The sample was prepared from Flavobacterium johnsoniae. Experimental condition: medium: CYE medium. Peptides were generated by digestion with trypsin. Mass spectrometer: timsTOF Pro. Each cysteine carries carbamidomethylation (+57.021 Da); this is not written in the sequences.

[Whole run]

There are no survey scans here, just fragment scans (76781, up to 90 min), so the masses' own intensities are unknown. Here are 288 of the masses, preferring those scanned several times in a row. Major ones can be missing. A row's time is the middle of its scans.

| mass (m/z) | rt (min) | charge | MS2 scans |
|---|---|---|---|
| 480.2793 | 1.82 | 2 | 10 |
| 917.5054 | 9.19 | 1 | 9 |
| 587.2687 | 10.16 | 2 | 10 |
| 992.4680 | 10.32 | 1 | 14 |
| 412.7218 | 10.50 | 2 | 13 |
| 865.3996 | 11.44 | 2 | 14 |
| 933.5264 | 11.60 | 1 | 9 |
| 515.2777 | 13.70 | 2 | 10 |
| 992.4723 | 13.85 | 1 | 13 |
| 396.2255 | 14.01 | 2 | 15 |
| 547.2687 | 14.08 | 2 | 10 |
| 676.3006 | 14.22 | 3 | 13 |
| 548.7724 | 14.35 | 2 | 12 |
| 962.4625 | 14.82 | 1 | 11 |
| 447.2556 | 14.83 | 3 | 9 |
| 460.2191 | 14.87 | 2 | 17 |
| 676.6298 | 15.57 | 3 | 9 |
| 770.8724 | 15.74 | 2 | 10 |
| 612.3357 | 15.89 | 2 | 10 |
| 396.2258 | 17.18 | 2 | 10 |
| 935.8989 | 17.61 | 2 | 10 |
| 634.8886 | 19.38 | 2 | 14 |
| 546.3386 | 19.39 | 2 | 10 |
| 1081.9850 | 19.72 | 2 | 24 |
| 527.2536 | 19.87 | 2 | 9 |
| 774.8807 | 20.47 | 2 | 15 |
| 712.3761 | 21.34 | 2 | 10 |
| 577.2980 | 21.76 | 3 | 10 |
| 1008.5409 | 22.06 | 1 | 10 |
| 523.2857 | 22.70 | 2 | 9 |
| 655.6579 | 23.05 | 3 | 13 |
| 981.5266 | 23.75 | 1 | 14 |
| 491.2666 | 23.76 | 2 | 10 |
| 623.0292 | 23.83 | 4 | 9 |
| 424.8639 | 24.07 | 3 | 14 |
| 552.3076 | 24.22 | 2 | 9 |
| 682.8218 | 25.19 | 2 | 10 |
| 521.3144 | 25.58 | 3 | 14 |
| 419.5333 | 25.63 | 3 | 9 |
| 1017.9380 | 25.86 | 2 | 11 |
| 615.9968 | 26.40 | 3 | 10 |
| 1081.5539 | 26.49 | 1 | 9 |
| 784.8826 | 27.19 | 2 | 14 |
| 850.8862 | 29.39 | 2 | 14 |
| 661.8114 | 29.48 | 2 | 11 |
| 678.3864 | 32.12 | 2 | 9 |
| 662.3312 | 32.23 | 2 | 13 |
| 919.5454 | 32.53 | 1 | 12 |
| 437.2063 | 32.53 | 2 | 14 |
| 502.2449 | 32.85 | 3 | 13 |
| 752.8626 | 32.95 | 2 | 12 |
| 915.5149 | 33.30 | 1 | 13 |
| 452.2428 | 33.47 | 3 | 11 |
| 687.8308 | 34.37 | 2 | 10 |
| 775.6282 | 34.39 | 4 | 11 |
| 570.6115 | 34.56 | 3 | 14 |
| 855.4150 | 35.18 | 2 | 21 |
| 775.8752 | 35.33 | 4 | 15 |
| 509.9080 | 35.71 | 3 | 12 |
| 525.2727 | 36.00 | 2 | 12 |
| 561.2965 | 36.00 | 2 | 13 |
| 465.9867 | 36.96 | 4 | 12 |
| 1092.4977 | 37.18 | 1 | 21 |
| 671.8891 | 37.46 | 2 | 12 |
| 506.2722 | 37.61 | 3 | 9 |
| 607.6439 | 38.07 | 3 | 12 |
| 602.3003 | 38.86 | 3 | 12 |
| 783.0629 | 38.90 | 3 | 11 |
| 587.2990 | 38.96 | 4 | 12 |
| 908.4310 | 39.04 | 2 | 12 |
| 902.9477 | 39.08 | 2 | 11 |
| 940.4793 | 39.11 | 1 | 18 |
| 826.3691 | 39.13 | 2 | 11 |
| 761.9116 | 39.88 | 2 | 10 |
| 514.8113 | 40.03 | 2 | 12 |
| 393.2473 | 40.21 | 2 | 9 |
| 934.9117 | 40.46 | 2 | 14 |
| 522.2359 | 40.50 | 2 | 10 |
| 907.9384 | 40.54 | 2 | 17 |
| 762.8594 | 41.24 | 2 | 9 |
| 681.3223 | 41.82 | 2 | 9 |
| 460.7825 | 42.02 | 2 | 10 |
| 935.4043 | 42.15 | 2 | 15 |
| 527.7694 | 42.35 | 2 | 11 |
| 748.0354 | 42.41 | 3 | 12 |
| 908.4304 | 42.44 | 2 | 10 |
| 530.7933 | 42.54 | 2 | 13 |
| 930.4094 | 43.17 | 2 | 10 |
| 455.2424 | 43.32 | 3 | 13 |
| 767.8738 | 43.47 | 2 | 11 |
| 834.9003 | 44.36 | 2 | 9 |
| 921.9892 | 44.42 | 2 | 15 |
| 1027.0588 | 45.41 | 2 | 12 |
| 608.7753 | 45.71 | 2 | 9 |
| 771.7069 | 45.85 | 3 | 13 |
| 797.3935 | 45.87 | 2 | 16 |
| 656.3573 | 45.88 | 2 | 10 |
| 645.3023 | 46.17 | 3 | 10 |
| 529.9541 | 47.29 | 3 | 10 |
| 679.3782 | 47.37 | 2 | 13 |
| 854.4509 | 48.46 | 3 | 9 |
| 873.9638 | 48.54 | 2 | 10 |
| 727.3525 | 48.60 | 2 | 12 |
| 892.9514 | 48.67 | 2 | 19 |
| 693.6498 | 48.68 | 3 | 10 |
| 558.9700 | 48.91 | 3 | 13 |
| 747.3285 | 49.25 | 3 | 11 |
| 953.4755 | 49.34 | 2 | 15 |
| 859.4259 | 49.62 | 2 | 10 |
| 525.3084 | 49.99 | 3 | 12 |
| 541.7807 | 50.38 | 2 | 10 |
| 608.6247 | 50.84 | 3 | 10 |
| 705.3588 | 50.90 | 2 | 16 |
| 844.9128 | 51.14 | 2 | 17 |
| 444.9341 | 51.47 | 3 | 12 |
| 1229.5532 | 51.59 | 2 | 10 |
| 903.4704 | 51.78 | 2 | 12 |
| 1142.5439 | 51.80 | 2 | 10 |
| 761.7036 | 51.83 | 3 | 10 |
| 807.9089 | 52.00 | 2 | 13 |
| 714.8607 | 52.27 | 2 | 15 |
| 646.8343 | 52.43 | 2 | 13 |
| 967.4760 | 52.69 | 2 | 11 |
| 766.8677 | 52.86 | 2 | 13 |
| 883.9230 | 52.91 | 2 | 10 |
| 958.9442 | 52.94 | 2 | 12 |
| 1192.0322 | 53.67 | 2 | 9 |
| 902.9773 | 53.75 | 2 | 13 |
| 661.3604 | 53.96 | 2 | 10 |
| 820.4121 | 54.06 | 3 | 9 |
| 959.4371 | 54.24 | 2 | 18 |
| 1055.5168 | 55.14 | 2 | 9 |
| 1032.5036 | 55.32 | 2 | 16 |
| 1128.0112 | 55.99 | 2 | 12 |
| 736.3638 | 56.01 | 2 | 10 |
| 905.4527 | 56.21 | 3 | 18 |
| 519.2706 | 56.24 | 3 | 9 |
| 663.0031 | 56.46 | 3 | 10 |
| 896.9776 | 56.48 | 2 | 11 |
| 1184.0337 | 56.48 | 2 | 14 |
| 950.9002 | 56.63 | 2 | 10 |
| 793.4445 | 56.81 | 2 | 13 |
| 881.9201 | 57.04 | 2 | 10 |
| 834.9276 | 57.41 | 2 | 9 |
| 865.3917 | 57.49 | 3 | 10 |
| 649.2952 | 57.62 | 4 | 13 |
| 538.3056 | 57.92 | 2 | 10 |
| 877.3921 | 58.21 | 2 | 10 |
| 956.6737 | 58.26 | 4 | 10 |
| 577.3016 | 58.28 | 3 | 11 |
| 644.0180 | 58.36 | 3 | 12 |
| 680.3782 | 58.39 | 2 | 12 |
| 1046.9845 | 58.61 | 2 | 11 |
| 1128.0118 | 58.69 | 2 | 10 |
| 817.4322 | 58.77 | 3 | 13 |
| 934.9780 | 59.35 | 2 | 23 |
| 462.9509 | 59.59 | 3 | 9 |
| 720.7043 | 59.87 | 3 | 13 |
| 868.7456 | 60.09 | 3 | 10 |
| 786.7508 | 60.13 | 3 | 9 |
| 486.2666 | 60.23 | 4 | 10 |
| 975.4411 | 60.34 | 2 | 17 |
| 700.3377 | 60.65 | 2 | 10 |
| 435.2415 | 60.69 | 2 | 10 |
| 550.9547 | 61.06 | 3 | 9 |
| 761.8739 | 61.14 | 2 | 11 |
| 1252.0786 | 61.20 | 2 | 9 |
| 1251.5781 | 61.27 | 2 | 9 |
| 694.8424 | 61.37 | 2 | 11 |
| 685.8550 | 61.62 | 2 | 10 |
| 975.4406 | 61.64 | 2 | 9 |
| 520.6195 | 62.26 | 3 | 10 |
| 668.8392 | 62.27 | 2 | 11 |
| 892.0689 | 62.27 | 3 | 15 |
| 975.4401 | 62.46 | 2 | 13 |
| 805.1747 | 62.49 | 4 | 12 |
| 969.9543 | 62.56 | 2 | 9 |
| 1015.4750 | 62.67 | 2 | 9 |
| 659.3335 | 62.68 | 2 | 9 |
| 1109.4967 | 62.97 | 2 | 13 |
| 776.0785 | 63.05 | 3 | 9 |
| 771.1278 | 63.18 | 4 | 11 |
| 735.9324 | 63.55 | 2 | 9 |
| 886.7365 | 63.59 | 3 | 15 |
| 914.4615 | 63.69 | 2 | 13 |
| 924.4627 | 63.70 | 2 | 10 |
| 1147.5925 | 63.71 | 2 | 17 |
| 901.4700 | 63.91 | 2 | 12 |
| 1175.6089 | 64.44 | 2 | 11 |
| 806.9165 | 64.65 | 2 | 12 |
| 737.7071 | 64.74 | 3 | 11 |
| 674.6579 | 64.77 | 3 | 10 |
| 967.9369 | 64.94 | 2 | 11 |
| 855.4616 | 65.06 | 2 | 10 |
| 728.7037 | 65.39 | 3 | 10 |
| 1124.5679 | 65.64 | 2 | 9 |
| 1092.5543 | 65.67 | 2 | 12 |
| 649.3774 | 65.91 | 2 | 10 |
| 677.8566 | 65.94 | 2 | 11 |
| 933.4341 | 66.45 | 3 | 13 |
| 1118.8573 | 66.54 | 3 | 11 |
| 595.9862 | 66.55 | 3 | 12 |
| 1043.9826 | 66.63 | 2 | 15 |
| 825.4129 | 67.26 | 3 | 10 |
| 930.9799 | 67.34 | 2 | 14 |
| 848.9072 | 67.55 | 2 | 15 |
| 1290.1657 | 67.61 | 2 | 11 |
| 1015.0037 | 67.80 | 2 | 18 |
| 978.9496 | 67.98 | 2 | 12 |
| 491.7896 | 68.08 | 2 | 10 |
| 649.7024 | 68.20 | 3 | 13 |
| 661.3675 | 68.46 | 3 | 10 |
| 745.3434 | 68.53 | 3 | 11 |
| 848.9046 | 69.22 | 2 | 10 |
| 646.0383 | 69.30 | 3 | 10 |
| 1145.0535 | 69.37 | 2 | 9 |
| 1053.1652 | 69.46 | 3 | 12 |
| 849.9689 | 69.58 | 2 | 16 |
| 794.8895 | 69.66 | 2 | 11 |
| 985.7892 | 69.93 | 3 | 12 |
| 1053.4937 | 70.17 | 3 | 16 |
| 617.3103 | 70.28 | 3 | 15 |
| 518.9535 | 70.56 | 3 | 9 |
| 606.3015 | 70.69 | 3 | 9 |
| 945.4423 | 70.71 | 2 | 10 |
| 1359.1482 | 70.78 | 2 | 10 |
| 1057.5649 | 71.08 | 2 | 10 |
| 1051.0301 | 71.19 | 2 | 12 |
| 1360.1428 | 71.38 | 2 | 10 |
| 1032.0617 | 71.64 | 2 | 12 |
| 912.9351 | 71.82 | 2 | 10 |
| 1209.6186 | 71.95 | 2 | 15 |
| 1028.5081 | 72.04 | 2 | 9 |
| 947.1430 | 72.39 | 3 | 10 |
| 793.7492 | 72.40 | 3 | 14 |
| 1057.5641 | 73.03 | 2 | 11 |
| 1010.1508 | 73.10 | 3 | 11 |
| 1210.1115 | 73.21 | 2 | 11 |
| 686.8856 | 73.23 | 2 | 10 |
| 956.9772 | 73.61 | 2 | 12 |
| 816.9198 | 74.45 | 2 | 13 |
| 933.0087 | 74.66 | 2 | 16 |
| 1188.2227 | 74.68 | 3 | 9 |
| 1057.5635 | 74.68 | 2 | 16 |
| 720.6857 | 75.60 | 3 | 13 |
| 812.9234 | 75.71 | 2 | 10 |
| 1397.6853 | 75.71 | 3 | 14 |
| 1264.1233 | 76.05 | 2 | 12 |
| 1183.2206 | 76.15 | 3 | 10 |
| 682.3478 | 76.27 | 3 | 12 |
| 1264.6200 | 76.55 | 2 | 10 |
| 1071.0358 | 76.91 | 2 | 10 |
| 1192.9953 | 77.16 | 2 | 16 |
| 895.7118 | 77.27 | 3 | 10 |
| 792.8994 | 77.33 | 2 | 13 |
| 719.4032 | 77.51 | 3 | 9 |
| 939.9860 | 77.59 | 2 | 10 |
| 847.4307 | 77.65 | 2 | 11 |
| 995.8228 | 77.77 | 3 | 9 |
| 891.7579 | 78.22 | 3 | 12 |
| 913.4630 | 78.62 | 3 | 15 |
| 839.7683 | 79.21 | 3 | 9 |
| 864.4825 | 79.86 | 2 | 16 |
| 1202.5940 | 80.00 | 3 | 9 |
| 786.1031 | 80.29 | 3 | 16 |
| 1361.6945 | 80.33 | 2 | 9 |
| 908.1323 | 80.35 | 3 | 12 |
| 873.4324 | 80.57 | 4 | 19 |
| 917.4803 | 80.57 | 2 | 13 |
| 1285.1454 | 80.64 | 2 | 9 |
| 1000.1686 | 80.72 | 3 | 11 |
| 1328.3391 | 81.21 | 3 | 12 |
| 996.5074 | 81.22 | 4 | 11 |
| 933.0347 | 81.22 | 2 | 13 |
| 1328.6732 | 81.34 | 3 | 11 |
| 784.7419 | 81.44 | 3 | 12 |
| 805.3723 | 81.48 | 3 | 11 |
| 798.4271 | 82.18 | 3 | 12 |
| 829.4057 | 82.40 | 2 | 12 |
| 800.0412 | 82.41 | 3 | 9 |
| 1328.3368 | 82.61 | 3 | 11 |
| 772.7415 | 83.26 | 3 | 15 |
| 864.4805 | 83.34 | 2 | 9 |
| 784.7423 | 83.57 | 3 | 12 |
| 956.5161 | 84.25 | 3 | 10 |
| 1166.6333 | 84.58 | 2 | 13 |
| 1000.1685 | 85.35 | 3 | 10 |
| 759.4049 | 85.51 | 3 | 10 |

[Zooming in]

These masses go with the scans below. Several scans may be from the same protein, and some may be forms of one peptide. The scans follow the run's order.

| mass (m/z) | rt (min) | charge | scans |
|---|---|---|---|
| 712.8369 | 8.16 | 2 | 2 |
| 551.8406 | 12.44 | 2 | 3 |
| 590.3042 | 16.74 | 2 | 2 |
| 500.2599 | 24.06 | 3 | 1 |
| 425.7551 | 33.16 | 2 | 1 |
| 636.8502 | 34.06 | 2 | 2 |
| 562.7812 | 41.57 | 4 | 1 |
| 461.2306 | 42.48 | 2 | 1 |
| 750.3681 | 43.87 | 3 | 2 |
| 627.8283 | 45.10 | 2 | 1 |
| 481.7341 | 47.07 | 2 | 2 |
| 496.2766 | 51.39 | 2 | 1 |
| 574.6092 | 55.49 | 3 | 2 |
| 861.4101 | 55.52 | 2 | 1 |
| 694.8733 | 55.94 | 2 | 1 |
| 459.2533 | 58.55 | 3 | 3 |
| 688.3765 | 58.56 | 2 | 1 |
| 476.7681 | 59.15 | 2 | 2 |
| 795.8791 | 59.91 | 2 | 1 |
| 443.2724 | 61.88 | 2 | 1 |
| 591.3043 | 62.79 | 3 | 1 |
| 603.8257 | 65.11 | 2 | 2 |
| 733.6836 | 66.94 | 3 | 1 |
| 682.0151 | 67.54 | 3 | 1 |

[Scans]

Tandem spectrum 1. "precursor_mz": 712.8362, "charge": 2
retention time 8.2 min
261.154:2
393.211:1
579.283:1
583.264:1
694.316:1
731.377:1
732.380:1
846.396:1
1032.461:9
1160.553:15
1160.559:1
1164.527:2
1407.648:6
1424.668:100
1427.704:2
Fragment ions: 261.154 y2 +NK, 731.377 y6, 846.396 y7 +D, 1032.461 y9 +GE, 1160.553 y10 +K, 393.211 b3 +TYK, 579.283 b5 +GE, 694.316 b6 +D, 1164.527 b10, 1424.668 parent
Putative IDs:
1. TYKGEDENNINK | 90%
Protein: Translocation and assembly module TamB C-terminal domain-containing protein (Fjoh_4592, A5FB26)

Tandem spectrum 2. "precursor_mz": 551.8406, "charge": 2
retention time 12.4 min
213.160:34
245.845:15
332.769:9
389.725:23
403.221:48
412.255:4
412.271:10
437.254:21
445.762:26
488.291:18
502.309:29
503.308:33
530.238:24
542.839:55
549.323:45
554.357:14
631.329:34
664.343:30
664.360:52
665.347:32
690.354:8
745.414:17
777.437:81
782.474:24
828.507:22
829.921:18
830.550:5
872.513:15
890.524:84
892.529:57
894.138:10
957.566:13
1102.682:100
Fragment ions: 412.271 y3 +HKK, 549.323 y4 +H, 664.360 y5 +D, 777.437 y6 +L, 890.524 y7 +I, 445.762 y7++, 502.309 y8++ +L, 213.160 b2 +VL, 554.357 b5 +ILD, 872.513 y7-H2O, 437.254 y7-NH3++, 542.839 parent-H2O++, 1102.682 parent, 403.221 HHK internal
Putative IDs:
1. VLILDHHKK | 99%
Protein: Translocation and assembly module TamB C-terminal domain-containing protein (Fjoh_4592, A5FB26)

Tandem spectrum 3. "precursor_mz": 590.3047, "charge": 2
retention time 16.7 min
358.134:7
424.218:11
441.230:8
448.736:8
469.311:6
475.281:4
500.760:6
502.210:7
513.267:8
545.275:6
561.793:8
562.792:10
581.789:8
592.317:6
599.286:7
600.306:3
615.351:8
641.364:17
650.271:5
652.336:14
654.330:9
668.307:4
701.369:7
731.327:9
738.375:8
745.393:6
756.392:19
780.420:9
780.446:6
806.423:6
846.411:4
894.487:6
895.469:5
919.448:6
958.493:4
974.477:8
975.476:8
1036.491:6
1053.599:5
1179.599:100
Fragment ions: 424.218 y3 +YNK, 652.336 y5 +LD, 780.420 y6 +K, 561.793 y9++ +DIN, 641.364 b6, 756.392 b7 +D, 919.448 b8 +Y, 738.375 b7-H2O, 581.789 parent-NH3++, 1179.599 parent, 469.311 INKL internal
Putative IDs:
1. GDINKLDYNK | 99%
Protein: Translocation and assembly module TamB C-terminal domain-containing protein (Fjoh_4592, A5FB26)

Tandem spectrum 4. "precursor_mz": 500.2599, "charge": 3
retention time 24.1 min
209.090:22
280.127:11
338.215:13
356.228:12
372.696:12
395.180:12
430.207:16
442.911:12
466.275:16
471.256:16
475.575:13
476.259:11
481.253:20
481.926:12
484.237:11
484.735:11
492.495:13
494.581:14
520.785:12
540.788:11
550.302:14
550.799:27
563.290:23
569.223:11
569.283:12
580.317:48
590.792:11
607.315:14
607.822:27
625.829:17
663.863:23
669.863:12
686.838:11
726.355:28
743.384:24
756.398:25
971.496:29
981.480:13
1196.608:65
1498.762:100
Compared with scan 3, the neutral mass is about 319.16 Da heavier. Recurring here: scan 3's b7. Shifted by that mass: scan 3's y3 to 743.384 (y5 here), y5 to 971.496 (y7 here).
Fragment ions: 466.275 y3 +KYR, 580.317 y4 +N, 743.384 y5 +Y, 971.496 y7 +LD, 550.302 y8++ +K, 607.315 y9++ +N, 663.863 y10++ +I, 442.911 y10+++, 481.253 y11+++ +D, 756.398 b7, 563.290 y4-NH3, 726.355 y5-NH3, 1196.608 y9-NH3, 494.581 parent-NH3+++, 1498.762 parent, 356.228 INK internal, 471.256 DINK internal
Putative IDs:
1. GDINKLDYNKYR | 99%
Protein: Translocation and assembly module TamB C-terminal domain-containing protein (Fjoh_4592, A5FB26)

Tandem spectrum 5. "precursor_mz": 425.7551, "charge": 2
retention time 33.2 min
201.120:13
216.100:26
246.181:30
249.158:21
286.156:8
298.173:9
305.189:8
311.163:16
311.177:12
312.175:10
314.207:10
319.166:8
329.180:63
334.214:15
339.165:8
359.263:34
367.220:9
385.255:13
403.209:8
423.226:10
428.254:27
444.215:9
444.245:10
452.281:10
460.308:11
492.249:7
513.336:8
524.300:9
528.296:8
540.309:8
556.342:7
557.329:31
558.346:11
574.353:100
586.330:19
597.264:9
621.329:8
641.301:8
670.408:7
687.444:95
Fragment ions: 246.181 y2 +VK, 359.263 y3 +I, 460.308 y4 +T, 574.353 y5 +N, 687.444 y6 +L, 492.249 b4, 556.342 y5-H2O, 557.329 y5-NH3, 670.408 y6-NH3, 249.158 a2, 314.207 TIV internal, 329.180 LNT internal
Putative IDs:
1. YLNTIVK | 99%
Protein: Translocation and assembly module TamB C-terminal domain-containing protein (Fjoh_4592, A5FB26)

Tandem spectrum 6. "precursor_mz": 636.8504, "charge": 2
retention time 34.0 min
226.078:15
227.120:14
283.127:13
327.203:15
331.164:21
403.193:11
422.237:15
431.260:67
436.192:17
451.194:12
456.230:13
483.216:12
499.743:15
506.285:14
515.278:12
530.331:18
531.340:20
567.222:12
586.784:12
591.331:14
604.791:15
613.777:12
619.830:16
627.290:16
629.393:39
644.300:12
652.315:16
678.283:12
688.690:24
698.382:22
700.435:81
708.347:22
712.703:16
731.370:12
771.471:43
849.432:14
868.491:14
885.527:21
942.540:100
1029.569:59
Fragment ions: 431.260 y4, 530.331 y5 +V, 629.393 y6 +V, 700.435 y7 +A, 771.471 y8 +A, 885.527 y9 +N, 942.540 y10 +G, 1029.569 y11 +S, 515.278 y11++, 331.164 b4, 644.300 b8, 868.491 y9-NH3, 506.285 y11-H2O++, 327.203 AVVG internal
Putative IDs:
1. GSVSGNAAVVGNLK | 99%
Protein: Translocation and assembly module TamB C-terminal domain-containing protein (Fjoh_4592, A5FB26)

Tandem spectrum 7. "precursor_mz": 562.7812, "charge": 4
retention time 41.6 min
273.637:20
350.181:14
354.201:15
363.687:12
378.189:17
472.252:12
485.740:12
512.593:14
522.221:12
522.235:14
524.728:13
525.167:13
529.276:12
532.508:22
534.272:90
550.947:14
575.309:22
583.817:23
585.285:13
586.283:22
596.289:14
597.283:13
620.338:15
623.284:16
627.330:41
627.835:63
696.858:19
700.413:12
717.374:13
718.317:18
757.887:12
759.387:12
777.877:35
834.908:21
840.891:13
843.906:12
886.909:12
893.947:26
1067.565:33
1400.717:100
Fragment ions: 1067.565 y9, 534.272 y9++, 583.817 y10++ +V, 627.330 y11++ +S, 1400.717 y12 +F, 757.887 y13++ +N, 893.947 y16++ +TNG, 596.289 y16+++, 354.201 y6-NH3++, 575.309 y10-NH3++, 777.877 y14-NH3++, 834.908 y15-NH3++, 627.835 y11++ M+1
Putative IDs:
1. NAYITNGNFSVVDENKHTPK | 90%
Protein: Translocation and assembly module TamB C-terminal domain-containing protein (Fjoh_4592, A5FB26)

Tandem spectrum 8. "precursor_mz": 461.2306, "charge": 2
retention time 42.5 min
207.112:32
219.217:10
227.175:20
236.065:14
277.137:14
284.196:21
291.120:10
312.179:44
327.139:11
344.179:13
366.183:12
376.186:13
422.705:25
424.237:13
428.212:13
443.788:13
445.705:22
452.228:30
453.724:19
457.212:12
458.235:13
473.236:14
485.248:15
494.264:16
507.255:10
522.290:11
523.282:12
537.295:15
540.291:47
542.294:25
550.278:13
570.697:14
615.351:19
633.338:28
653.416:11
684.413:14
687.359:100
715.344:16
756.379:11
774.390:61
Fragment ions: 312.179 y2 +HR, 540.291 y4 +LD, 687.359 y5 +F, 344.179 y5++, 774.390 y6 +S, 756.379 y6-H2O, 207.112 a2, 452.228 parent-H2O++, 376.186 FLD internal
Putative IDs:
1. FSFLDHR | 98%
Protein: Translocation and assembly module TamB C-terminal domain-containing protein (Fjoh_4592, A5FB26)

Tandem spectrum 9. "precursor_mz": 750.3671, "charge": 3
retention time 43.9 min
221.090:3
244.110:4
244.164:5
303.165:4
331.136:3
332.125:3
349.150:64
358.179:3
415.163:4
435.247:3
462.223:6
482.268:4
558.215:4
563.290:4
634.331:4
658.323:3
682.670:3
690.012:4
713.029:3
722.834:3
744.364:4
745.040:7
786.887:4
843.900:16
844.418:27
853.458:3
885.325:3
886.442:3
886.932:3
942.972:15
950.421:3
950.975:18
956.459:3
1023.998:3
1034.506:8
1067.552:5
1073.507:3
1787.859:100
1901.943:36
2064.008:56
Fragment ions: 244.164 y2 +PK, 482.268 y4 +HT, 853.458 y7 +ENK, 1067.552 y9 +VD, 786.887 y14++, 843.900 y15++ +N, 1787.859 y16 +T, 950.975 y17++ +I, 2064.008 y18 +Y, 349.150 b3 +NAY, 563.290 b5 +IT, 1023.998 y18-NH3++, 331.136 b3-H2O, 332.125 b3-NH3, 744.364 parent-H2O+++
Putative IDs:
1. NAYITNGN(deam)FSVVDENKHTPK | 65%
2. NAYITN(deam)GNFSVVDENKHTPK | 20%
Same sequence; the site is what is uncertain.
Protein: Translocation and assembly module TamB C-terminal domain-containing protein (Fjoh_4592, A5FB26)

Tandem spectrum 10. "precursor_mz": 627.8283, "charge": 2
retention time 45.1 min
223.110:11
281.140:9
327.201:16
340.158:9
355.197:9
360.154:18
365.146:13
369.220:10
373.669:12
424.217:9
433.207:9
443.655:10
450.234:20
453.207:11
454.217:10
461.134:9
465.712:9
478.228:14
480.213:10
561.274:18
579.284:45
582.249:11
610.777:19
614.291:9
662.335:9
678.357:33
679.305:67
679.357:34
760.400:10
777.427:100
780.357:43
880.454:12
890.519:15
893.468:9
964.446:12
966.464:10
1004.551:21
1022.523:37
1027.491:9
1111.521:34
Fragment ions: 579.284 y5, 678.357 y6 +V, 777.427 y7 +V, 890.519 y8 +I, 1004.551 y9 +N, 365.146 b3 +YSN, 478.228 b4 +I, 760.400 y7-NH3, 223.110 a2, 450.234 a4, 327.201 NIV internal
Putative IDs:
1. YSNIVVNGNFK | 99%
Protein: Translocation and assembly module TamB C-terminal domain-containing protein (Fjoh_4592, A5FB26)

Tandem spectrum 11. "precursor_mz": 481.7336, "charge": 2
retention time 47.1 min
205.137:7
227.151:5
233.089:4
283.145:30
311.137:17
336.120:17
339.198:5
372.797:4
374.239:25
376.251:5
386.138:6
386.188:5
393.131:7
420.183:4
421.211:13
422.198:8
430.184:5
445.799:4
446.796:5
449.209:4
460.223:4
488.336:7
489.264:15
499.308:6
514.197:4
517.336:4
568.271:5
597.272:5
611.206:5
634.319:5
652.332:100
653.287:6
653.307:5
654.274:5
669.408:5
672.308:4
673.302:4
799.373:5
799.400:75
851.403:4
Fragment ions: 374.239 y4, 489.264 y5 +D, 652.332 y6 +Y, 799.400 y7 +F, 311.137 b2 +YF, 634.319 y6-H2O, 283.145 a2, 336.120 YDG internal
Putative IDs:
1. YFYDGLGK | 99%
Protein: Translocation and assembly module TamB C-terminal domain-containing protein (Fjoh_4592, A5FB26)

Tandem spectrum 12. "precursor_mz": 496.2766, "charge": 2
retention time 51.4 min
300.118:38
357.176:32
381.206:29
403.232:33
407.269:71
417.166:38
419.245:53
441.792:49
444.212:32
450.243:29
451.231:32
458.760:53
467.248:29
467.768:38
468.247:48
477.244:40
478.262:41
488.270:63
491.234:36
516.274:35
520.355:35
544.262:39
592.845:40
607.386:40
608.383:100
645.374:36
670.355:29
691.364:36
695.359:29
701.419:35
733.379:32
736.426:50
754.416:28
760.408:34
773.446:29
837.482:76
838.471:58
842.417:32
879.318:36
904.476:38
Fragment ions: 407.269 y3 +FIK, 520.355 y4 +L, 607.386 y5 +S, 736.426 y6 +E, 837.482 y7 +T, 419.245 y7++, 467.768 y8++ +P, 458.760 y8-H2O++
Putative IDs:
1. GPTESLFIK | 99%
Protein: Translocation and assembly module TamB C-terminal domain-containing protein (Fjoh_4592, A5FB26)

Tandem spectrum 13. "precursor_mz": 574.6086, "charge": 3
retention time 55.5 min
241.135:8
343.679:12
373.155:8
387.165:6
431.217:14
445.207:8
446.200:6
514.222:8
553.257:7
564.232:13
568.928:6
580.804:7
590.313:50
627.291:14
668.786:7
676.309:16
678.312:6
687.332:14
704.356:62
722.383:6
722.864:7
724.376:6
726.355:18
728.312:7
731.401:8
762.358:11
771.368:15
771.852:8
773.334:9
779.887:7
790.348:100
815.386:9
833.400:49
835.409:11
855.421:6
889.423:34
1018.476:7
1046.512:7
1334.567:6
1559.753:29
Fragment ions: 590.313 y5, 704.356 y6 +N, 833.400 y7 +E, 1046.512 y9 +NV, 779.887 y13++, 676.309 b5, 790.348 b6 +N, 889.423 b7 +V, 445.207 b7++, 1018.476 b8 +E, 1334.567 b11 +NSD, 687.332 y6-NH3, 343.679 y6-H2O++, 815.386 y7-H2O, 771.368 y13-NH3++, 773.334 b6-NH3, 387.165 b6-NH3++, 762.358 a6, 568.928 parent-NH3+++
Putative IDs:
1. YDFHINVENSDLQK | 99%
Protein: Translocation and assembly module TamB C-terminal domain-containing protein (Fjoh_4592, A5FB26)

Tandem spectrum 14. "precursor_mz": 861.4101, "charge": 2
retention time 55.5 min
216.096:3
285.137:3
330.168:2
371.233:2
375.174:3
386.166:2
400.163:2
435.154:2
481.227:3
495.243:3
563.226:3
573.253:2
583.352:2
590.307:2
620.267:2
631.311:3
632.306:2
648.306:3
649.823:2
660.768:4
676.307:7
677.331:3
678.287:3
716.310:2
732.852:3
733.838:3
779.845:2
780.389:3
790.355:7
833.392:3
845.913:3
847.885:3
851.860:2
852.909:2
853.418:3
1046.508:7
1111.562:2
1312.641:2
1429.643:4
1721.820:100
Same neutral mass as scan 13, at another charge and at about the same time. Recurring here: that scan's b5, b6, y5, y7 and y9.
Fragment ions: 590.307 y5, 833.392 y7 +EN, 1046.508 y9 +NV, 563.226 b4, 676.307 b5 +I, 790.355 b6 +N, 371.233 y3-NH3, 1429.643 b12-H2O, 779.845 b13-NH3++, 852.909 parent-NH3++, 853.418 parent-NH3++ M+1
Putative IDs:
1. YDFHINVENSDLQK | 90%
Protein: Translocation and assembly module TamB C-terminal domain-containing protein (Fjoh_4592, A5FB26)

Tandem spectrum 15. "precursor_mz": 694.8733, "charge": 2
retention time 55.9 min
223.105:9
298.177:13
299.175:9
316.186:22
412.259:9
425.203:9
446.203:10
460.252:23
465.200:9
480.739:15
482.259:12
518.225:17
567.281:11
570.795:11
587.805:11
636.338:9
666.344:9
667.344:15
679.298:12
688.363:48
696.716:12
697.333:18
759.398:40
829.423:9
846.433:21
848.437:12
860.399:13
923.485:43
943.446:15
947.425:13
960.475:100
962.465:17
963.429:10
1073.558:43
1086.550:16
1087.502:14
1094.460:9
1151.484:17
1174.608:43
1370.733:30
Fragment ions: 460.252 y4, 688.363 y6 +DI, 759.398 y7 +A, 846.433 y8 +S, 960.475 y9 +N, 480.739 y9++, 1073.558 y10 +I, 1174.608 y11 +T, 587.805 y11++, 316.186 b3 +TIT, 943.446 y9-NH3, 298.177 b3-H2O
Putative IDs:
1. TITINSADIVEGR | 99%
Protein: Translocation and assembly module TamB C-terminal domain-containing protein (Fjoh_4592, A5FB26)

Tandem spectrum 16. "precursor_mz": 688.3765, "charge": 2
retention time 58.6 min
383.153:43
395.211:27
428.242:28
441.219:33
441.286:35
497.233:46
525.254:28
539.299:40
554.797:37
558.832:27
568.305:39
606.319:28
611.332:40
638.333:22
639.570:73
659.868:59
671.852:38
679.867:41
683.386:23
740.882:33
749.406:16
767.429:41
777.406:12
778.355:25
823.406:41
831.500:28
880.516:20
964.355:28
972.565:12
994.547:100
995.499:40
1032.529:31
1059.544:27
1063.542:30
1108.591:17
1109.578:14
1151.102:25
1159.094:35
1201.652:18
Fragment ions: 539.299 y4, 994.547 y8, 1108.591 y9 +N, 554.797 y9++, 611.332 y10++ +L, 659.868 y11++ +P, 497.233 b5, 1201.652 b11, 749.406 y6-NH3, 679.867 parent-NH3++
Putative IDs:
1. GPLNDLNLNHLR | 99%
Protein: Translocation and assembly module TamB C-terminal domain-containing protein (Fjoh_4592, A5FB26)

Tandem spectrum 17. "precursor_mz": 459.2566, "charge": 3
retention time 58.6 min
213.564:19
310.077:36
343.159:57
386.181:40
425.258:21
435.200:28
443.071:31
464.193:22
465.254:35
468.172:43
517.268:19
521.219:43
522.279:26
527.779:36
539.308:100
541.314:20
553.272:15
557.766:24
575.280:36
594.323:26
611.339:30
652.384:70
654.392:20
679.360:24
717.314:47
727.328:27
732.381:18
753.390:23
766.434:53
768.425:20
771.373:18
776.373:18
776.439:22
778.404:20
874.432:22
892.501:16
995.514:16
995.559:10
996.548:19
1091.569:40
Fragment ions: 425.258 y3 +HLR, 539.308 y4 +N, 652.384 y5 +L, 766.434 y6 +N, 611.339 y10++, 522.279 y4-NH3, 1091.569 y9-NH3, 343.159 LND internal
Putative IDs:
1. GPLNDLNLNHLR | 90%
Protein: Translocation and assembly module TamB C-terminal domain-containing protein (Fjoh_4592, A5FB26)

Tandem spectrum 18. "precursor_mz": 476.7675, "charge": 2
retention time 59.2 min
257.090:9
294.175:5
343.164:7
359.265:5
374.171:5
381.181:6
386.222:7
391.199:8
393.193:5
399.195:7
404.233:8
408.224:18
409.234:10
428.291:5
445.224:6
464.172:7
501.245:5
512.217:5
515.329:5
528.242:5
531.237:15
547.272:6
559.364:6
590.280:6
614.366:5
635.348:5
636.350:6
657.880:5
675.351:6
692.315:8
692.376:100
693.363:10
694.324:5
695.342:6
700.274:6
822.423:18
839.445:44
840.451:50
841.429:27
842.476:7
Fragment ions: 294.175 y2 +FK, 408.224 y3 +N, 635.348 y5 +NI, 692.376 y6 +G, 839.445 y7 +F, 391.199 y3-NH3, 675.351 y6-NH3, 822.423 y7-NH3, 399.195 GNIN internal
Putative IDs:
1. IFGNINFK | 99%
Protein: Translocation and assembly module TamB C-terminal domain-containing protein (Fjoh_4592, A5FB26)

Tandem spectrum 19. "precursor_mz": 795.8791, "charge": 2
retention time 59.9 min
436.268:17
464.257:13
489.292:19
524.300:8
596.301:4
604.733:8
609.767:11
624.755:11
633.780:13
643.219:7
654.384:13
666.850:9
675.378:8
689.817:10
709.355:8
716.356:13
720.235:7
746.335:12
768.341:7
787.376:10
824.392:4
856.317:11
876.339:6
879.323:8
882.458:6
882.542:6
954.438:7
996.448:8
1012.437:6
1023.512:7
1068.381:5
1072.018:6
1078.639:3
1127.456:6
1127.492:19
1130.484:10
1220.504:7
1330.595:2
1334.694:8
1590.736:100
Fragment ions: 996.448 y8, 1127.492 y9 +M, 746.335 y12++ +NLH, 464.257 b4, 709.355 b6 +MN, 954.438 b8 +NM, 436.268 a4, 787.376 parent-NH3++, 1590.736 parent
Putative IDs:
1. VNLHMNNMDFIDK | 90%
Protein: Translocation and assembly module TamB C-terminal domain-containing protein (Fjoh_4592, A5FB26)

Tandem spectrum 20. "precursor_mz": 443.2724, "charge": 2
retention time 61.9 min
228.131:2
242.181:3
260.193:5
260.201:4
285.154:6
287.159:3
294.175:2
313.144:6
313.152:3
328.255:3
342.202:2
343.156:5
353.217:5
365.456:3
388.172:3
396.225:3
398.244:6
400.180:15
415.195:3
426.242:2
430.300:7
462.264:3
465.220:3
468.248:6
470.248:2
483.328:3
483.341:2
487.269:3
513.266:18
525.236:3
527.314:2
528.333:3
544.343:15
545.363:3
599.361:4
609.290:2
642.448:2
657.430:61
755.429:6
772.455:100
Fragment ions: 430.300 y4, 544.343 y5 +N, 657.430 y6 +L, 772.455 y7 +D, 342.202 b3 +IDL, 513.266 b5 +NG, 527.314 y5-NH3, 755.429 y7-NH3, 285.154 LNG internal, 400.180 DLNG internal
Putative IDs:
1. IDLNGIIK | 99%
Protein: Translocation and assembly module TamB C-terminal domain-containing protein (Fjoh_4592, A5FB26)

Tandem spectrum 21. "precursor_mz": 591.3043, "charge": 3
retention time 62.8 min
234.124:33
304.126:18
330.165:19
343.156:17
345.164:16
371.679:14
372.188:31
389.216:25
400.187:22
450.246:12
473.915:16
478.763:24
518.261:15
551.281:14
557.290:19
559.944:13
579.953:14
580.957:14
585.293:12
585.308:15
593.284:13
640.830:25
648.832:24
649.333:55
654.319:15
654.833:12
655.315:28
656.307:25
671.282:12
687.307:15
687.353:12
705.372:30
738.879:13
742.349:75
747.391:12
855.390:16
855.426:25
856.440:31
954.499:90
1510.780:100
Fragment ions: 389.216 y3 +NQK, 518.261 y4 +E, 655.315 y5 +H, 742.349 y6 +S, 371.679 y6++, 855.426 y7 +L, 954.499 y8 +V, 648.832 y11++ +DNI, 705.372 y12++ +I, 1510.780 y13 +T, 372.188 y3-NH3, 747.391 y13-NH3++, 687.307 b6-H2O, 234.124 a2, 585.293 parent-H2O+++, 330.165 TID internal
Putative IDs:
1. NFTIDNIVLSHENQK | 99%
Protein: Translocation and assembly module TamB C-terminal domain-containing protein (Fjoh_4592, A5FB26)

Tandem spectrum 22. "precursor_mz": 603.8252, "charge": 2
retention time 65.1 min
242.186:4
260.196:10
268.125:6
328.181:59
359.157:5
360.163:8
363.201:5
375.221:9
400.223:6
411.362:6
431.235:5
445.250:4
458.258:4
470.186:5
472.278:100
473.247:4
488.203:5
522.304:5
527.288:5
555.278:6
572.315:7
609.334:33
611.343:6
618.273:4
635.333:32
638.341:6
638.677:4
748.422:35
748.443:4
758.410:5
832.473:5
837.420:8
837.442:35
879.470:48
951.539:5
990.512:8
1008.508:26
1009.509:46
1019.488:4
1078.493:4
Fragment ions: 260.196 y2 +LK, 375.221 y3 +D, 472.278 y4 +P, 635.333 y5 +Y, 748.422 y6 +L, 879.470 y7 +M, 1008.508 y8 +E, 328.181 b3 +VVE, 572.315 b5 +ML, 242.186 y2-H2O, 431.235 y7-H2O++, 990.512 y8-H2O
Putative IDs:
1. VVEMLYPDLK | 99%
Protein: Translocation and assembly module TamB C-terminal domain-containing protein (Fjoh_4592, A5FB26)

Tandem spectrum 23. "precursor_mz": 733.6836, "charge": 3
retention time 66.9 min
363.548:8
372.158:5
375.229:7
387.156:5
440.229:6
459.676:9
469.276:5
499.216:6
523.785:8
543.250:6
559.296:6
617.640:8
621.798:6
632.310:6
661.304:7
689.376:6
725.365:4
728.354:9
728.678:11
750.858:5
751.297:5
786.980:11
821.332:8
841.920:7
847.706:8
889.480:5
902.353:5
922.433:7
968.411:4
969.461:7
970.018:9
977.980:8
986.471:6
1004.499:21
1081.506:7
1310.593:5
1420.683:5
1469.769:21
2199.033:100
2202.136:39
Fragment ions: 375.229 y3 +IDK, 889.480 y7, 1004.499 y8 +D, 559.296 y9++ +L, 543.250 b6, 821.332 b8 +DY, 968.411 b9 +F, 969.461 b17++, 2199.033 parent
Putative IDs:
1. GGDKGQDYFNLDLYHTIDK | 90%
Protein: Translocation and assembly module TamB C-terminal domain-containing protein (Fjoh_4592, A5FB26)

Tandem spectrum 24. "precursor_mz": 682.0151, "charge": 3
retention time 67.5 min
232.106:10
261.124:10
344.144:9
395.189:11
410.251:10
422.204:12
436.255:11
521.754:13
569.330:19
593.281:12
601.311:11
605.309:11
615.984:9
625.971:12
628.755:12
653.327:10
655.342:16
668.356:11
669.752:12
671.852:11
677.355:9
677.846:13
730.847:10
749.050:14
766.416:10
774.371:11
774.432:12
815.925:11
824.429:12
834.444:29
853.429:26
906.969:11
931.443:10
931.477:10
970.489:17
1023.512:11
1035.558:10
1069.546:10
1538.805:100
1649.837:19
Fragment ions: 970.489 y8, 1069.546 y9 +V, 1538.805 b14, 1649.837 y15-NH3, 906.969 y16-NH3++, 569.330 PTASIV internal
Putative IDs:
1. DVYQPTASIVVDHLNMNK | 60%
Protein: Translocation and assembly module TamB C-terminal domain-containing protein (Fjoh_4592, A5FB26), if the peptide is right

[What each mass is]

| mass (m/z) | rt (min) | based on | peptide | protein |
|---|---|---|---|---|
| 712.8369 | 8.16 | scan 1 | TYKGEDENNINK | Translocation and assembly module TamB C-terminal domain-containing protein (A5FB26) |
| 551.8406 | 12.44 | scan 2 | VLILDHHKK | Translocation and assembly module TamB C-terminal domain-containing protein (A5FB26) |
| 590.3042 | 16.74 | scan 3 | GDINKLDYNK | Translocation and assembly module TamB C-terminal domain-containing protein (A5FB26) |
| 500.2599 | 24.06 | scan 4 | GDINKLDYNKYR | Translocation and assembly module TamB C-terminal domain-containing protein (A5FB26) |
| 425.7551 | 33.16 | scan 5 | YLNTIVK | Translocation and assembly module TamB C-terminal domain-containing protein (A5FB26) |
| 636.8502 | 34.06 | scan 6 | GSVSGNAAVVGNLK | Translocation and assembly module TamB C-terminal domain-containing protein (A5FB26) |
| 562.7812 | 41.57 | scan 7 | NAYITNGNFSVVDENKHTPK | Translocation and assembly module TamB C-terminal domain-containing protein (A5FB26) |
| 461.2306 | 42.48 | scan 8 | FSFLDHR | Translocation and assembly module TamB C-terminal domain-containing protein (A5FB26) |
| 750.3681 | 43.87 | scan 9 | NAYITNGN(deam)FSVVDENKHTPK (site uncertain) | Translocation and assembly module TamB C-terminal domain-containing protein (A5FB26) |
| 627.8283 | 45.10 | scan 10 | YSNIVVNGNFK | Translocation and assembly module TamB C-terminal domain-containing protein (A5FB26) |
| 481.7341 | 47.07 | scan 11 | YFYDGLGK | Translocation and assembly module TamB C-terminal domain-containing protein (A5FB26) |
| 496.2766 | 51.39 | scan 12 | GPTESLFIK | Translocation and assembly module TamB C-terminal domain-containing protein (A5FB26) |
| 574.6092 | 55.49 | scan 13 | YDFHINVENSDLQK | Translocation and assembly module TamB C-terminal domain-containing protein (A5FB26) |
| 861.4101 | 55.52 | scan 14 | YDFHINVENSDLQK | Translocation and assembly module TamB C-terminal domain-containing protein (A5FB26) |
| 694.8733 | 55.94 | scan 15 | TITINSADIVEGR | Translocation and assembly module TamB C-terminal domain-containing protein (A5FB26) |
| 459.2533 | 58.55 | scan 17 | GPLNDLNLNHLR | Translocation and assembly module TamB C-terminal domain-containing protein (A5FB26) |
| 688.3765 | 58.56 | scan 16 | GPLNDLNLNHLR | Translocation and assembly module TamB C-terminal domain-containing protein (A5FB26) |
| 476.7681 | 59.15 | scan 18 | IFGNINFK | Translocation and assembly module TamB C-terminal domain-containing protein (A5FB26) |
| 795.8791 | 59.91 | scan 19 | VNLHMNNMDFIDK | Translocation and assembly module TamB C-terminal domain-containing protein (A5FB26) |
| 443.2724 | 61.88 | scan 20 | IDLNGIIK | Translocation and assembly module TamB C-terminal domain-containing protein (A5FB26) |
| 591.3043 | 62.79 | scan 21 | NFTIDNIVLSHENQK | Translocation and assembly module TamB C-terminal domain-containing protein (A5FB26) |
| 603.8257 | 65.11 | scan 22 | VVEMLYPDLK | Translocation and assembly module TamB C-terminal domain-containing protein (A5FB26) |
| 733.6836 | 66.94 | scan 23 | GGDKGQDYFNLDLYHTIDK | Translocation and assembly module TamB C-terminal domain-containing protein (A5FB26) |
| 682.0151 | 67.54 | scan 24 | DVYQPTASIVVDHLNMNK (uncertain) | Translocation and assembly module TamB C-terminal domain-containing protein (A5FB26), if the peptide is right |

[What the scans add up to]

- Scans 1, 2, 3, 4, 5, 6, 7, 8, 9, 10, 11, 12, 13, 14, 15, 16, 17, 18, 19, 20, 21, 22 and 23: 20 peptides of Translocation and assembly module TamB C-terminal domain-containing protein (Fjoh_4592, A5FB26). These scans cover residues 51-59, 98-109, 134-153, 181-187, 257-264, 276-287, 296-303, 379-391, 432-461, 493-506, 569-581, 627-636, 722-740, 780-802, 937-950 and 1057-1065 of its 1494 residues. Scan 24 may belong here too.